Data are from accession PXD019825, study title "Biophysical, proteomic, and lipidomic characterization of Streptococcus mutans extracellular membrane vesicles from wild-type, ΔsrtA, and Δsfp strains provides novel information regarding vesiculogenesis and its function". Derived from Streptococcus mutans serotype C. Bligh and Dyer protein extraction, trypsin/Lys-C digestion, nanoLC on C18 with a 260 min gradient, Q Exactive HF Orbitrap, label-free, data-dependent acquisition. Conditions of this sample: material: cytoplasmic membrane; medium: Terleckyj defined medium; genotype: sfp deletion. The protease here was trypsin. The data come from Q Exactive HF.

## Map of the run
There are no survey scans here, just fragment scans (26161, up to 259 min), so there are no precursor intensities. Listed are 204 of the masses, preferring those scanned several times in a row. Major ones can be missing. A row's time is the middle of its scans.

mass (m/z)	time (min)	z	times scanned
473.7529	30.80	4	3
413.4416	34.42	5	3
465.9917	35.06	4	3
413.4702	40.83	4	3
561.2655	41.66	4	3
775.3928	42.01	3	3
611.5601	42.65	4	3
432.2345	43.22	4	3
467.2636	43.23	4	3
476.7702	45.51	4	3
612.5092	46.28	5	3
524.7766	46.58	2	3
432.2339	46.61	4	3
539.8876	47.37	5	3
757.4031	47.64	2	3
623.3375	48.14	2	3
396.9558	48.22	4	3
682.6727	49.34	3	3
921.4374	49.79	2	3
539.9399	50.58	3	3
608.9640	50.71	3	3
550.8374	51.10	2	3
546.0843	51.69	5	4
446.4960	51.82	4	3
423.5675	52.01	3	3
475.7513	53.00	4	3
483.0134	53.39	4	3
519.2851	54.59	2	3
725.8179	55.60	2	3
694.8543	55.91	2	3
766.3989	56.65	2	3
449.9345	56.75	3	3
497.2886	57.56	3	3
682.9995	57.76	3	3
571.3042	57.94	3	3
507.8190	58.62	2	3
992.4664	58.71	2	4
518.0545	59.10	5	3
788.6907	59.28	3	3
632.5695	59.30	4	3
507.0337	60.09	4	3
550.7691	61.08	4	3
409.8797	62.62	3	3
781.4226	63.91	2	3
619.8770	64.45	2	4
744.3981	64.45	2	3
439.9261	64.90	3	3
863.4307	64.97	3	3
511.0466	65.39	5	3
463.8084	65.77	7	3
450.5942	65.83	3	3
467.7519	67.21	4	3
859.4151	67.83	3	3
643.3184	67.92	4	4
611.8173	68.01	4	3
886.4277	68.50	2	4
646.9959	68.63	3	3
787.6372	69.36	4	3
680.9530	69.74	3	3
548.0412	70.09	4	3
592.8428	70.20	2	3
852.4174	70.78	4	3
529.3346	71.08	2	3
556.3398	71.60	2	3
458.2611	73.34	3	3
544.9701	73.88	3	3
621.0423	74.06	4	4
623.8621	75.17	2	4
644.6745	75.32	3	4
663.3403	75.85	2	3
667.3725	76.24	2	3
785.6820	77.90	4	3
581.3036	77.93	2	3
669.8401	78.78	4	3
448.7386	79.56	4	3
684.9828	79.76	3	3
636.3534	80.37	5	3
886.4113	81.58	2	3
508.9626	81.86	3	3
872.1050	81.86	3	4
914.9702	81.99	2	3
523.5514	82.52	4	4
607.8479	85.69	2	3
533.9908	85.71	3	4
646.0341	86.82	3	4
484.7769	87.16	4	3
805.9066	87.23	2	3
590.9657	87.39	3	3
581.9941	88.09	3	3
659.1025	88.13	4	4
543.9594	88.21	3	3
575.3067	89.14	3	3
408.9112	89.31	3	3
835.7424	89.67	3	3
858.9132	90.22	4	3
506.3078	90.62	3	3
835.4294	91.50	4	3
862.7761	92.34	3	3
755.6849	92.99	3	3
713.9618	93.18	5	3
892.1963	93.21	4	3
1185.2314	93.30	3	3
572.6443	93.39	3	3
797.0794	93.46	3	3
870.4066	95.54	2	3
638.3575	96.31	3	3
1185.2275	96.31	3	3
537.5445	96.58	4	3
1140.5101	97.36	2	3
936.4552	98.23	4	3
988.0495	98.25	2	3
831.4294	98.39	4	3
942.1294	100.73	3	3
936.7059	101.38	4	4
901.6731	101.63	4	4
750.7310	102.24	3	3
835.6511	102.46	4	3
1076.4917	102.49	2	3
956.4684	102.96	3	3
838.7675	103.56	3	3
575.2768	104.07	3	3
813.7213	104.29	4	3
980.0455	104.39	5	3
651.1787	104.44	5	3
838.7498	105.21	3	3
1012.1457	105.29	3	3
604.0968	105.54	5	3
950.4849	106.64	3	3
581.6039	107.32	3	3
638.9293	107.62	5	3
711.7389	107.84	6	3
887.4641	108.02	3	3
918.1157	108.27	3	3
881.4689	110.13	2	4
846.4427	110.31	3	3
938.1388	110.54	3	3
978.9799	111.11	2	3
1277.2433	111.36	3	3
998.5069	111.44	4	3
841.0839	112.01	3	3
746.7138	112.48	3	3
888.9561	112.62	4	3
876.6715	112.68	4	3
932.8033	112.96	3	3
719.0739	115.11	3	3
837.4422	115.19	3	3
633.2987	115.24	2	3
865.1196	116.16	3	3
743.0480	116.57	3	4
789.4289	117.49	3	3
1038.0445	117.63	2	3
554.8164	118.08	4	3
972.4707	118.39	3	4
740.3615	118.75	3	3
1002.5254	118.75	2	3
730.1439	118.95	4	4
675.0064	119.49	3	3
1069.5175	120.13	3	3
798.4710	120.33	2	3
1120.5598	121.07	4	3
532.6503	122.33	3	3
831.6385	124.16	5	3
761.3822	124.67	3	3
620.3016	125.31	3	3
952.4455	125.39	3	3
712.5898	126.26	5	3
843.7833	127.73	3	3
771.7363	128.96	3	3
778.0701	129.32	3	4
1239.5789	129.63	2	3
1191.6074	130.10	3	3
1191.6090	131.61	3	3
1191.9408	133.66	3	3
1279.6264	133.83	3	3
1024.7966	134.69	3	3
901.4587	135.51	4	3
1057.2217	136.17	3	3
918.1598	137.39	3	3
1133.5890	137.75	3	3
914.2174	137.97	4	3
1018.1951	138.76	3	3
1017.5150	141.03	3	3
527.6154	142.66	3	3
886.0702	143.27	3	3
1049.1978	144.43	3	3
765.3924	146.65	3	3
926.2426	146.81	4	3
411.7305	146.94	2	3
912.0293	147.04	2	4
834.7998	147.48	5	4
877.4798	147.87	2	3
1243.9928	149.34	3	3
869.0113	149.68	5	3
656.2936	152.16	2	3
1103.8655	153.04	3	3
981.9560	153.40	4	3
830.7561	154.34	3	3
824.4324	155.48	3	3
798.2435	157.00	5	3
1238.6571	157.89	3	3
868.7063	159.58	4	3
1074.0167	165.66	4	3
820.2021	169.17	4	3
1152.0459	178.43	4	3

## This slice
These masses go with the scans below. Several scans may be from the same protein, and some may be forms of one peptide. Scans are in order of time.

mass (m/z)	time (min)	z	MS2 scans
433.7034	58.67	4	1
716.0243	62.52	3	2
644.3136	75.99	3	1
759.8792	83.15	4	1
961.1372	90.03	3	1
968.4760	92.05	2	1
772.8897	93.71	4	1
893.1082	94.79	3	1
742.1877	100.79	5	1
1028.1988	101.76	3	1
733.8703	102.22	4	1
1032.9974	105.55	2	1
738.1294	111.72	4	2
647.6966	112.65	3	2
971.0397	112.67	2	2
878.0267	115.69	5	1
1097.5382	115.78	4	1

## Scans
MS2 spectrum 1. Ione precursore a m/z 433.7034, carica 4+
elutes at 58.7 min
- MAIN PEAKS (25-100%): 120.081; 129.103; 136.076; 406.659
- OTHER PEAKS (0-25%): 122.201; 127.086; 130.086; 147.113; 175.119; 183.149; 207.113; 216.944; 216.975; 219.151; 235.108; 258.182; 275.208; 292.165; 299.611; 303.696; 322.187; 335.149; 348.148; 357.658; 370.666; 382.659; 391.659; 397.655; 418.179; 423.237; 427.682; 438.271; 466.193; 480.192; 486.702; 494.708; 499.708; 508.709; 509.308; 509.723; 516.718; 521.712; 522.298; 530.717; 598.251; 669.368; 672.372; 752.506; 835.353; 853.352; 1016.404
Fragment assignments: {"147.113": "y1 +K", "835.353": "y7", "418.179": "y7(2+)", "129.103": "y1-H2O", "130.086": "y1-NH3", "136.076": "imm(Y)"}
Putative peptide: GDYAYTILDLDETDK
Chance of being right: 60%

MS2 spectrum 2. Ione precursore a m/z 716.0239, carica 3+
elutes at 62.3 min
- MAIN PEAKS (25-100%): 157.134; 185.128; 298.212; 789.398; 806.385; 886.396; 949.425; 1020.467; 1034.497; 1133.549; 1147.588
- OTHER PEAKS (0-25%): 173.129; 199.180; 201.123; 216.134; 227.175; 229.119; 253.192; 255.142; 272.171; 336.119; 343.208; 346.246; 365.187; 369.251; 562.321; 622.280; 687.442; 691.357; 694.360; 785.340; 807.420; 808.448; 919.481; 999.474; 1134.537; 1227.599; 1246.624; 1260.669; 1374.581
Fragment assignments: {"346.246": "y3 +KAK", "562.321": "y5 +TD", "691.357": "y6 +E", "806.385": "y7 +D", "919.481": "y8 +L", "1034.497": "y9 +D", "1147.588": "y10 +L", "1260.669": "y11 +I", "216.134": "b2 +SK", "622.280": "b6", "785.340": "b7 +Y", "886.396": "b8 +T", "999.474": "b9 +I", "1227.599": "b11 +LD", "201.123": "y2-NH3", "789.398": "y14-H2O(2+)", "255.142": "b3-H2O", "336.119": "int GDY"}
Putative peptide: SKGDYAYTILDLDETDKAK
Chance of being right: 99%

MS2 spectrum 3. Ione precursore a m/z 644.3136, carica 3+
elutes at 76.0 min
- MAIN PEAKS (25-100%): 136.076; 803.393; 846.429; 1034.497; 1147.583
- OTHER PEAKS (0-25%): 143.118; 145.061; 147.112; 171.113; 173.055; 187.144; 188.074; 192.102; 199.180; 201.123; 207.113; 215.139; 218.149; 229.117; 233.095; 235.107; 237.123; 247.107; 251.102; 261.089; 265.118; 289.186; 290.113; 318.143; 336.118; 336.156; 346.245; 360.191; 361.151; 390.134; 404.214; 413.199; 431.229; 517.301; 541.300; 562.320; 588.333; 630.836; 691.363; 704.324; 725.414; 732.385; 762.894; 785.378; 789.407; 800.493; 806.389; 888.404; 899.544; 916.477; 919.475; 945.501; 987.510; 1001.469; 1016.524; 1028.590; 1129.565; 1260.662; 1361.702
Relative to scan 2, the neutral mass is about 215.13 Da lighter. Shared peaks include that scan's y3, y5, y6, y7, y8, y9, y10 and y11.
Fragment assignments: {"147.112": "y1 +K", "218.149": "y2 +A", "346.245": "y3 +K", "562.320": "y5 +TD", "691.363": "y6 +E", "806.389": "y7 +D", "919.475": "y8 +L", "1034.497": "y9 +D", "1147.583": "y10 +L", "1260.662": "y11 +I", "630.836": "y11(2+)", "1361.702": "y12 +T", "762.894": "y13(2+) +Y", "173.055": "b2 +GD", "336.118": "b3 +Y", "201.123": "y2-NH3", "1129.565": "y10-H2O", "789.407": "y14-H2O(2+)", "145.061": "a2", "187.144": "int TI-CO", "207.113": "int YA-CO", "215.139": "int TI", "229.117": "int LD", "235.107": "int YA", "237.123": "int YT-CO", "247.107": "int YT-H2O", "265.118": "int YT", "318.143": "int AYT-H2O", "336.156": "int AYT", "136.076": "imm(Y)"}
Putative peptide: GDYAYTILDLDETDKAK
Chance of being right: 99%
Further peaks fit a co-eluting peptide: DFKPDTVIAVGGGSALDAAK [z=3] - y3 289.186, y4 404.214, y6 588.333, b6 704.324, y8 732.385, b7 803.393, y10 846.429, b8 916.477, y11 945.501, b9 987.510

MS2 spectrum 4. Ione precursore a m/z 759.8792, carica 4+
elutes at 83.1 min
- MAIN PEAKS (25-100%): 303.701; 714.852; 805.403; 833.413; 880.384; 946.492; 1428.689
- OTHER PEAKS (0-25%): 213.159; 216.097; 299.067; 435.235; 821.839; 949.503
Fragment assignments: {"435.235": "y3 +PYR", "949.503": "y8", "1428.689": "y12", "714.852": "y12(2+)", "833.413": "b7", "946.492": "b8 +I", "216.097": "int TN"}
Putative peptide: RFIETGEITNSVNFPNMHQTLTAPYR
Chance of being right: 60%

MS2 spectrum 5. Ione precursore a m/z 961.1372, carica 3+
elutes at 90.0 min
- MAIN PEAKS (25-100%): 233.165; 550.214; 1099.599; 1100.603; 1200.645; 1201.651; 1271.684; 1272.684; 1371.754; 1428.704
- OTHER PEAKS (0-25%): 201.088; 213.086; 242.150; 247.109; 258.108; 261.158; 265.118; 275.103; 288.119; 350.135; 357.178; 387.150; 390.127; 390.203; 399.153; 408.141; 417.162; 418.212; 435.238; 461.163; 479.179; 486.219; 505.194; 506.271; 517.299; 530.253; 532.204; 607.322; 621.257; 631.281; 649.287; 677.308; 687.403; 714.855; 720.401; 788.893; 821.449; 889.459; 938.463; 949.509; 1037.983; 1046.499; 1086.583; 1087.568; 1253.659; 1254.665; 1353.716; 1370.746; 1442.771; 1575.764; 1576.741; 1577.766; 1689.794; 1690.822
Fragment assignments: {"435.238": "y3 +PYR", "506.271": "y4 +A", "607.322": "y5 +T", "720.401": "y6 +L", "821.449": "y7 +T", "949.509": "y8 +Q", "1086.583": "y9 +H", "1428.704": "y12 +PNM", "714.855": "y12(2+)", "1575.764": "y13 +F", "1689.794": "y14 +N", "938.463": "y16(2+) +SV", "1046.499": "y18(2+) +TN(deam)", "261.158": "b2 +FI", "390.203": "b3 +E", "677.308": "b6 +TGE", "418.212": "y3-NH3", "1037.983": "y18-NH3(2+)", "530.253": "b5-H2O", "233.165": "a2", "288.119": "int ETG", "417.162": "int ETGE"}
Putative peptide: FIETGEITN(deam)SVNFPNMHQTLTAPYR
Chance of being right: 65%
Competing matches: FIETGEITNSVNFPNMHQTLTAPYR at M+1, 25%
A deamidated peptide is hard to tell from a heavier isotope of the unmodified one.

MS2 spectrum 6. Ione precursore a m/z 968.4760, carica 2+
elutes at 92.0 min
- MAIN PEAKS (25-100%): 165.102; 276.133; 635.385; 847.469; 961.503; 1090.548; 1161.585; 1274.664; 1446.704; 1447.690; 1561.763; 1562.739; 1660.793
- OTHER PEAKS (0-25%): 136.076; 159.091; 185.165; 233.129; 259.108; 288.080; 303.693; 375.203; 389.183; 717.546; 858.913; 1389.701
Fragment assignments: {"635.385": "y5", "847.469": "y7 +PD", "961.503": "y8 +N", "1090.548": "y9 +E", "1161.585": "y10 +A", "1274.664": "y11 +L", "1389.701": "y12 +D", "1446.704": "y13 +G", "1561.763": "y14 +D", "1660.793": "y15 +V", "276.133": "b2 +FQ", "375.203": "b3 +V", "259.108": "b2-NH3", "288.080": "int DGD", "136.076": "imm(Y)"}
Putative peptide: FQVDGDLAENPDAYIIR
Chance of being right: 99%

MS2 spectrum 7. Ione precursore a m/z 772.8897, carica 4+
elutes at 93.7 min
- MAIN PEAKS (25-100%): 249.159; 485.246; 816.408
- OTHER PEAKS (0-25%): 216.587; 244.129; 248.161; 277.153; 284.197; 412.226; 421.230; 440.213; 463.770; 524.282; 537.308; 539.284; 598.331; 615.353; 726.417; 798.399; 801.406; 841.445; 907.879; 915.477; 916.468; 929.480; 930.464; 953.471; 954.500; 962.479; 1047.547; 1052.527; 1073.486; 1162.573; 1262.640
Fragment assignments: {"248.161": "y2 +TK", "816.408": "y7", "915.477": "y8 +V", "1052.527": "y9 +H", "485.246": "b4", "598.331": "b5 +L", "726.417": "b6 +K", "841.445": "b7 +D", "421.230": "b7(2+)", "962.479": "b16(2+)", "798.399": "y7-H2O", "412.226": "b7-H2O(2+)", "953.471": "b16-H2O(2+)", "244.129": "int KD", "249.159": "int YI-CO", "277.153": "int YI", "440.213": "int PLND"}
Putative peptide: RVNDLKDIFENSDYITIHVPLNDETK
Chance of being right: 90%

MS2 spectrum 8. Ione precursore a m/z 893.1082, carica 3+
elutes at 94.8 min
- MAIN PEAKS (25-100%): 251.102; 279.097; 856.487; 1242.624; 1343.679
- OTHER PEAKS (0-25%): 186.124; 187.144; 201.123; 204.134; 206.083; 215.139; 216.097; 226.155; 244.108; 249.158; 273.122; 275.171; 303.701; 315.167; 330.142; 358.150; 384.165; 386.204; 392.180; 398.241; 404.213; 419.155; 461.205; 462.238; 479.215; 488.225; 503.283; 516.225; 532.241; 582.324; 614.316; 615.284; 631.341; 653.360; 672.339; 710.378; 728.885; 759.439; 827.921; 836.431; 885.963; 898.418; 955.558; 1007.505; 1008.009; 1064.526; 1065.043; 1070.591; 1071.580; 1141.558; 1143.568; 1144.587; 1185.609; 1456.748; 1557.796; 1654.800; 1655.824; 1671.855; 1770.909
Fragment assignments: {"204.134": "y2 +GK", "275.171": "y3 +A", "404.213": "y4 +E", "503.283": "y5 +V", "631.341": "y6 +Q", "759.439": "y7 +K", "856.487": "y8 +P", "955.558": "y9 +V", "1070.591": "y10 +D", "1185.609": "y11 +D", "1242.624": "y12 +G", "1343.679": "y13 +T", "672.339": "y13(2+)", "1456.748": "y14 +L", "728.885": "y14(2+)", "1557.796": "y15 +T", "1671.855": "y16 +N", "836.431": "y16(2+)", "1770.909": "y17 +V", "885.963": "y17(2+)", "1007.505": "y19(2+) +GW", "1064.526": "y20(2+) +N", "1143.568": "y22(2+) +SA", "279.097": "b2 +DY", "392.180": "b3 +I", "479.215": "b4 +S", "186.124": "y2-H2O", "386.204": "y4-H2O", "614.316": "y6-NH3", "827.921": "y16-NH3(2+)", "461.205": "b4-H2O", "532.241": "b5-H2O", "251.102": "a2", "187.144": "int TL-CO", "201.123": "int IS", "215.139": "int TL", "216.097": "int NT", "226.155": "int PK", "244.108": "int GW", "315.167": "int VNT", "330.142": "int SANG", "358.150": "int NGW", "582.324": "int PKQVE", "653.360": "int PKQVEA", "1008.009": "y19(2+) isotope"}
Putative peptide: DYISANGWVNTLTGDDVPKQVEAGK
Chance of being right: 99%

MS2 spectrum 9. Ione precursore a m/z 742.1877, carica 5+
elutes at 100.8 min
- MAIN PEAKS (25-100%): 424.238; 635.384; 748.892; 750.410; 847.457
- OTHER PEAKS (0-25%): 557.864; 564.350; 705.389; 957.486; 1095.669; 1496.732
Fragment assignments: {"564.350": "y4", "635.384": "y5 +A", "750.410": "y6 +D", "847.457": "y7 +P", "424.238": "y7(2+)"}
Putative peptide: TFNNINQVGLKELGNKFQVDGDLAENPDAYIIR at M+1
Chance of being right: 45%

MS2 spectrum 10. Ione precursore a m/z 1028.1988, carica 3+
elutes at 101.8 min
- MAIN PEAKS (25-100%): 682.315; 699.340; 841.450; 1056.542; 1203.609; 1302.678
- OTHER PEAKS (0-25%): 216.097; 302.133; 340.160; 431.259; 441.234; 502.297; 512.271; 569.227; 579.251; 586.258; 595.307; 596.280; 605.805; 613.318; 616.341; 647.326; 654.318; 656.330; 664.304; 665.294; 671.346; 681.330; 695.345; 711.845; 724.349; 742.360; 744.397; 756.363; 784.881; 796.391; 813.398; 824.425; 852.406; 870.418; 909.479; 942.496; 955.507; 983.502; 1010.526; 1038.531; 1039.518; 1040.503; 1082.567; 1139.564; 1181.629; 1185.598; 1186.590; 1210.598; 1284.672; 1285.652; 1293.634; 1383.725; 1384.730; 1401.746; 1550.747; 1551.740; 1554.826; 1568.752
Fragment assignments: {"431.259": "y4", "502.297": "y5 +A", "616.341": "y6 +N", "744.397": "y8 +GA", "841.450": "y9 +P", "942.496": "y10 +T", "1056.542": "y11 +N", "1203.609": "y12 +F", "1302.678": "y13 +V", "1401.746": "y14 +V", "586.258": "b7", "699.340": "b8 +I", "796.391": "b9 +P", "909.479": "b10 +I", "1010.526": "b11 +T", "1139.564": "b12 +E", "1210.598": "b13 +A", "1568.752": "b17", "824.425": "y9-NH3", "1038.531": "y11-H2O", "1039.518": "y11-NH3", "1185.598": "y12-H2O", "1186.590": "y12-NH3", "1284.672": "y13-H2O", "1285.652": "y13-NH3", "1383.725": "y14-H2O", "1384.730": "y14-NH3", "1554.826": "y16-NH3", "340.160": "b5-H2O", "569.227": "b7-NH3", "681.330": "b8-H2O", "682.315": "b8-NH3", "1293.634": "b14-H2O", "1550.747": "b17-H2O", "671.346": "a8", "216.097": "int TN", "302.133": "int TEA", "441.234": "int PITE", "512.271": "int PITEA", "613.318": "int PITEAT", "1551.740": "b17-H2O isotope"}
Putative peptide: AGAGTNNIPITEATEAGIVVFNTPGANANAVK
Chance of being right: 99%

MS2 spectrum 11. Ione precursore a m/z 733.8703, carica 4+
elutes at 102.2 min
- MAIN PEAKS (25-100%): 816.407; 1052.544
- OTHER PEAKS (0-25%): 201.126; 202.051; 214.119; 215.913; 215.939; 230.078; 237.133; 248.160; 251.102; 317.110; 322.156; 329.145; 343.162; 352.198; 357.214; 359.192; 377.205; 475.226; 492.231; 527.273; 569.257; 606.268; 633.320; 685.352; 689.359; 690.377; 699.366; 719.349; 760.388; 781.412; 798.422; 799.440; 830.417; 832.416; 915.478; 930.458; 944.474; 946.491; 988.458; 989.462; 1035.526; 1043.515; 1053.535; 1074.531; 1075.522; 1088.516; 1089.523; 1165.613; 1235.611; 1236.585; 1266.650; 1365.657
Relative to scan 7, this peptide measures about 156.08 Da lighter. Recurring here: scan 7's y2, y7, y8 and y9. Moved by the same mass: scan 7's b7 to 685.352 (b6 here).
Fragment assignments: {"248.160": "y2 +TK", "377.205": "y3 +E", "492.231": "y4 +D", "606.268": "y5 +N", "719.349": "y6 +L", "816.407": "y7 +P", "915.478": "y8 +V", "1052.544": "y9 +H", "1165.613": "y10 +I", "1266.650": "y11 +T", "690.377": "y12(2+) +I", "214.119": "b2 +VN", "329.145": "b3 +D", "685.352": "b6 +LKD", "798.422": "b7 +I", "1074.531": "b9 +FE", "359.192": "y3-H2O", "1035.526": "y9-NH3", "781.412": "b7-NH3", "230.078": "int ND", "237.133": "int HV", "317.110": "int NSD", "343.162": "int NDL", "352.198": "int TIH", "357.214": "int DLK", "569.257": "int PLNDE"}
Putative peptide: VNDLKDIFENSDYITIHVPLNDETK
Chance of being right: 99%

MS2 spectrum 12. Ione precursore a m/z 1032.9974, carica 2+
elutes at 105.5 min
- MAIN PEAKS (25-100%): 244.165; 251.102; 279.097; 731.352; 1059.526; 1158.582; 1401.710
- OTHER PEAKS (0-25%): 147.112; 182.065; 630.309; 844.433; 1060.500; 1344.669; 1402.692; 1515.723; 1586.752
Relative to scan 8, the neutral mass is about 612.32 Da lighter. Recurring here: that scan's b2. Moved by the same mass: scan 8's y7 to 147.112 (y1 here), y8 to 244.165 (y2 here), y12 to 630.309 (y6 here), y13 to 731.352 (y7 here), y14 to 844.433 (y8 here).
Fragment assignments: {"147.112": "y1 +K", "244.165": "y2 +P", "630.309": "y6", "731.352": "y7 +T", "844.433": "y8 +L", "1059.526": "y10 +NT", "1158.582": "y11 +V", "1344.669": "y12 +W", "1401.710": "y13 +G", "1515.723": "y14 +N", "1586.752": "y15 +A", "279.097": "b2 +DY", "251.102": "a2"}
Putative peptide: DYISANGWVNTLTGDDVPK
Chance of being right: 99%

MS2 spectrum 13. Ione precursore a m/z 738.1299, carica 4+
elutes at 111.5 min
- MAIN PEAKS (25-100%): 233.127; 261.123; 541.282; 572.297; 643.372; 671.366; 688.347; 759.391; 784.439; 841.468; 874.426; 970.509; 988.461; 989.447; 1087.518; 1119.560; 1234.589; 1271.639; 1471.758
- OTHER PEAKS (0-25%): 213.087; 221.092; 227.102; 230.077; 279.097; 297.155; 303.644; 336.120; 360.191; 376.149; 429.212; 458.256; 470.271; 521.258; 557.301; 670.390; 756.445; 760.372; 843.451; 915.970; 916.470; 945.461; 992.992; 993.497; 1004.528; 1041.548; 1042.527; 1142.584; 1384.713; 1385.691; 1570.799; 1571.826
Fragment assignments: {"470.271": "y4", "557.301": "y5 +S", "670.390": "y6 +I", "970.509": "y8 +WN", "1041.548": "y9 +A", "1142.584": "y10 +T", "1271.639": "y11 +E", "1384.713": "y12 +I", "1471.758": "y13 +S", "1570.799": "y14 +V", "915.970": "y16(2+) +PY", "760.372": "y20(3+)", "458.256": "b4", "572.297": "b5 +N", "671.366": "b6 +V", "784.439": "b7 +L", "841.468": "b8 +G", "1004.528": "b9 +Y", "1119.560": "b10 +D", "643.372": "a6", "213.087": "int DP", "221.092": "int GY", "233.127": "int PY-CO", "261.123": "int PY", "279.097": "int YD", "336.120": "int GYD", "360.191": "int PYV", "376.149": "int YDP", "916.470": "y16(2+) isotope"}
Putative peptide: RLGMNVLGYDPYVSIETAWNISSHVK
Chance of being right: 99%

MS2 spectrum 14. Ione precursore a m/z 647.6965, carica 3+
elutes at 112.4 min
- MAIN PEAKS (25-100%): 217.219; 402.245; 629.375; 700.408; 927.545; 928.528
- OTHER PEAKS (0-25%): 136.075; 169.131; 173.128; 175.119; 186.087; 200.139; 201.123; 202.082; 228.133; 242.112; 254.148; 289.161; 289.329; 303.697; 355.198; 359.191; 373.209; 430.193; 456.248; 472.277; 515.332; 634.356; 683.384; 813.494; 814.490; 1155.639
Fragment assignments: {"175.119": "y1 +R", "289.161": "y2 +N", "402.245": "y3 +L", "515.332": "y4 +I", "629.375": "y5 +N", "700.408": "y6 +A", "813.494": "y7 +I", "927.545": "y8 +N", "1155.639": "y10 +DI", "201.123": "b2 +LS", "373.209": "b4 +TA", "472.277": "b5 +V", "683.384": "y6-NH3", "355.198": "b4-H2O", "173.128": "a2", "186.087": "int AN", "200.139": "int NL-CO", "202.082": "int SN", "228.133": "int NL", "359.191": "int STAV", "430.193": "int SNLD", "456.248": "int NLDI", "814.490": "y7 isotope"}
Putative peptide: LSTAVSNLDINIANILNR
Chance of being right: 99%

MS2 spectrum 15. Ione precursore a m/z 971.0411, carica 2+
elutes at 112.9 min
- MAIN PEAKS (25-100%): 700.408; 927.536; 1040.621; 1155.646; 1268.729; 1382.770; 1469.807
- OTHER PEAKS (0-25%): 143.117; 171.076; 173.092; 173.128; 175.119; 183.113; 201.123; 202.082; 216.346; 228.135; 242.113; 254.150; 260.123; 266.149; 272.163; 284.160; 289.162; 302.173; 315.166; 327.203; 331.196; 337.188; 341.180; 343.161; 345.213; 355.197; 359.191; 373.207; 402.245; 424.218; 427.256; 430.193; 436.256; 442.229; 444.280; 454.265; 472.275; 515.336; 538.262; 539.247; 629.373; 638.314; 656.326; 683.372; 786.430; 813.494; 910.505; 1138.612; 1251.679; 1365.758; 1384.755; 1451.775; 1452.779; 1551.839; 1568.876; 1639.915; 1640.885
The same neutral mass as scan 14, in a different charge state. Recurring here: scan 14's y1, y2, y3, y5, y6, y7, y8 and y10.
Fragment assignments: {"175.119": "y1 +R", "289.162": "y2 +N", "402.245": "y3 +L", "629.373": "y5 +NI", "700.408": "y6 +A", "813.494": "y7 +I", "927.536": "y8 +N", "1040.621": "y9 +I", "1155.646": "y10 +D", "1268.729": "y11 +L", "1382.770": "y12 +N", "1469.807": "y13 +S", "1568.876": "y14 +V", "1639.915": "y15 +A", "201.123": "b2 +LS", "302.173": "b3 +T", "373.207": "b4 +A", "472.275": "b5 +V", "786.430": "b8 +SNL", "910.505": "y8-NH3", "1138.612": "y10-NH3", "1365.758": "y12-NH3", "1452.779": "y13-NH3", "1551.839": "y14-NH3", "183.113": "b2-H2O", "284.160": "b3-H2O", "355.197": "b4-H2O", "454.265": "b5-H2O", "656.326": "b7-NH3", "173.128": "a2", "345.213": "a4", "444.280": "a5", "173.092": "int TA", "202.082": "int SN", "228.135": "int NL", "242.113": "int STA-H2O", "260.123": "int STA", "315.166": "int SNL", "343.161": "int NLD", "359.191": "int STAV", "430.193": "int SNLD"}
Putative peptide: LSTAVSNLDINIANILNR
Chance of being right: 99%

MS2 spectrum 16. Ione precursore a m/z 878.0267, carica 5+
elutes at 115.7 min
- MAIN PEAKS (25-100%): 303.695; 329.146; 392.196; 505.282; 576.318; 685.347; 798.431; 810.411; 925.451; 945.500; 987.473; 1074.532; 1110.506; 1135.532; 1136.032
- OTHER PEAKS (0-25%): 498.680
Relative to scan 11, the neutral mass is about 1453.65 Da heavier. Recurring here: that scan's b3, b6, b7 and b9.
Fragment assignments: {"392.196": "y3 +MNK", "505.282": "y4 +L", "576.318": "y5 +A", "810.411": "y7 +SF", "925.451": "y8 +D", "1110.506": "y10 +NA", "1135.532": "y20(2+)", "329.146": "b3 +VND", "685.347": "b6 +LKD", "798.431": "b7 +I", "945.500": "b8 +F", "1074.532": "b9 +E", "1136.032": "y20(2+) isotope"}
Putative peptide: VNDLKDIFENSDYITIHVPLNDETKNTFNADSFALMNK
Chance of being right: 90%

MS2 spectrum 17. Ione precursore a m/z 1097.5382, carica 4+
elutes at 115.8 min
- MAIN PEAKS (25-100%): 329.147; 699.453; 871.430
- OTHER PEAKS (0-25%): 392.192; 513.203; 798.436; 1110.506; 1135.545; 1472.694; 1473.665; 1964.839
Fragment assignments: {"392.192": "y3 +MNK", "1110.506": "y10", "1472.694": "y13 +NTF", "1135.545": "y20(2+)", "329.147": "b3 +VND", "798.436": "b7"}
Putative peptide: VNDLKDIFENSDYITIHVPLNDETKNTFNADSFALMNK at M+1
Chance of being right: 55%

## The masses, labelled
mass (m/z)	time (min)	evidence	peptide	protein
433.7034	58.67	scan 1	GDYAYTILDLDETDK (uncertain)	D-3-phosphoglycerate dehydrogenase (A0AAX1K2S6), if the peptide is right
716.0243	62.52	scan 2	SKGDYAYTILDLDETDKAK	D-3-phosphoglycerate dehydrogenase (A0AAX1K2S6)
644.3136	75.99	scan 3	GDYAYTILDLDETDKAK	D-3-phosphoglycerate dehydrogenase (A0AAX1K2S6)
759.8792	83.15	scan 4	RFIETGEITNSVNFPNMHQTLTAPYR (uncertain)	D-3-phosphoglycerate dehydrogenase (A0AAX1K2S6), if the peptide is right
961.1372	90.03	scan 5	FIETGEITN(deam)SVNFPNMHQTLTAPYR (uncertain)	D-3-phosphoglycerate dehydrogenase (A0AAX1K2S6)
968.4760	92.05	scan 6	FQVDGDLAENPDAYIIR	D-3-phosphoglycerate dehydrogenase (A0AAX1K2S6)
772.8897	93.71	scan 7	RVNDLKDIFENSDYITIHVPLNDETK	D-3-phosphoglycerate dehydrogenase (A0AAX1K2S6)
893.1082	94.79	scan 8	DYISANGWVNTLTGDDVPKQVEAGK	D-3-phosphoglycerate dehydrogenase (A0AAX1K2S6)
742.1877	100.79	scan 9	TFNNINQVGLKELGNKFQVDGDLAENPDAYIIR at M+1 (only a guess)	D-3-phosphoglycerate dehydrogenase (A0AAX1K2S6), if the peptide is right
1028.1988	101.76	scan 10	AGAGTNNIPITEATEAGIVVFNTPGANANAVK	D-3-phosphoglycerate dehydrogenase (A0AAX1K2S6)
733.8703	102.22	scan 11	VNDLKDIFENSDYITIHVPLNDETK	D-3-phosphoglycerate dehydrogenase (A0AAX1K2S6)
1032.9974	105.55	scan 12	DYISANGWVNTLTGDDVPK	D-3-phosphoglycerate dehydrogenase (A0AAX1K2S6)
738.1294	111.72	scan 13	RLGMNVLGYDPYVSIETAWNISSHVK	D-3-phosphoglycerate dehydrogenase (A0AAX1K2S6)
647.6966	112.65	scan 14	LSTAVSNLDINIANILNR	D-3-phosphoglycerate dehydrogenase (A0AAX1K2S6)
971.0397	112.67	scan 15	LSTAVSNLDINIANILNR	D-3-phosphoglycerate dehydrogenase (A0AAX1K2S6)
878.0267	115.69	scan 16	VNDLKDIFENSDYITIHVPLNDETKNTFNADSFALMNK	D-3-phosphoglycerate dehydrogenase (A0AAX1K2S6)
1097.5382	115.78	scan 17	VNDLKDIFENSDYITIHVPLNDETKNTFNADSFALMNK at M+1 (uncertain)	D-3-phosphoglycerate dehydrogenase (A0AAX1K2S6), if the peptide is right

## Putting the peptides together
- Scans 2, 3, 5, 6, 7, 8, 10, 11, 12, 13, 14, 15 and 16: 12 peptides of D-3-phosphoglycerate dehydrogenase (IGS65_000500, A0AAX1K2S6). These scans cover residues 23-39, 58-89, 102-126, 157-221, 294-318 and 333-369 of its 393 residues. Scans 1, 4, 9 and 17 may belong here too.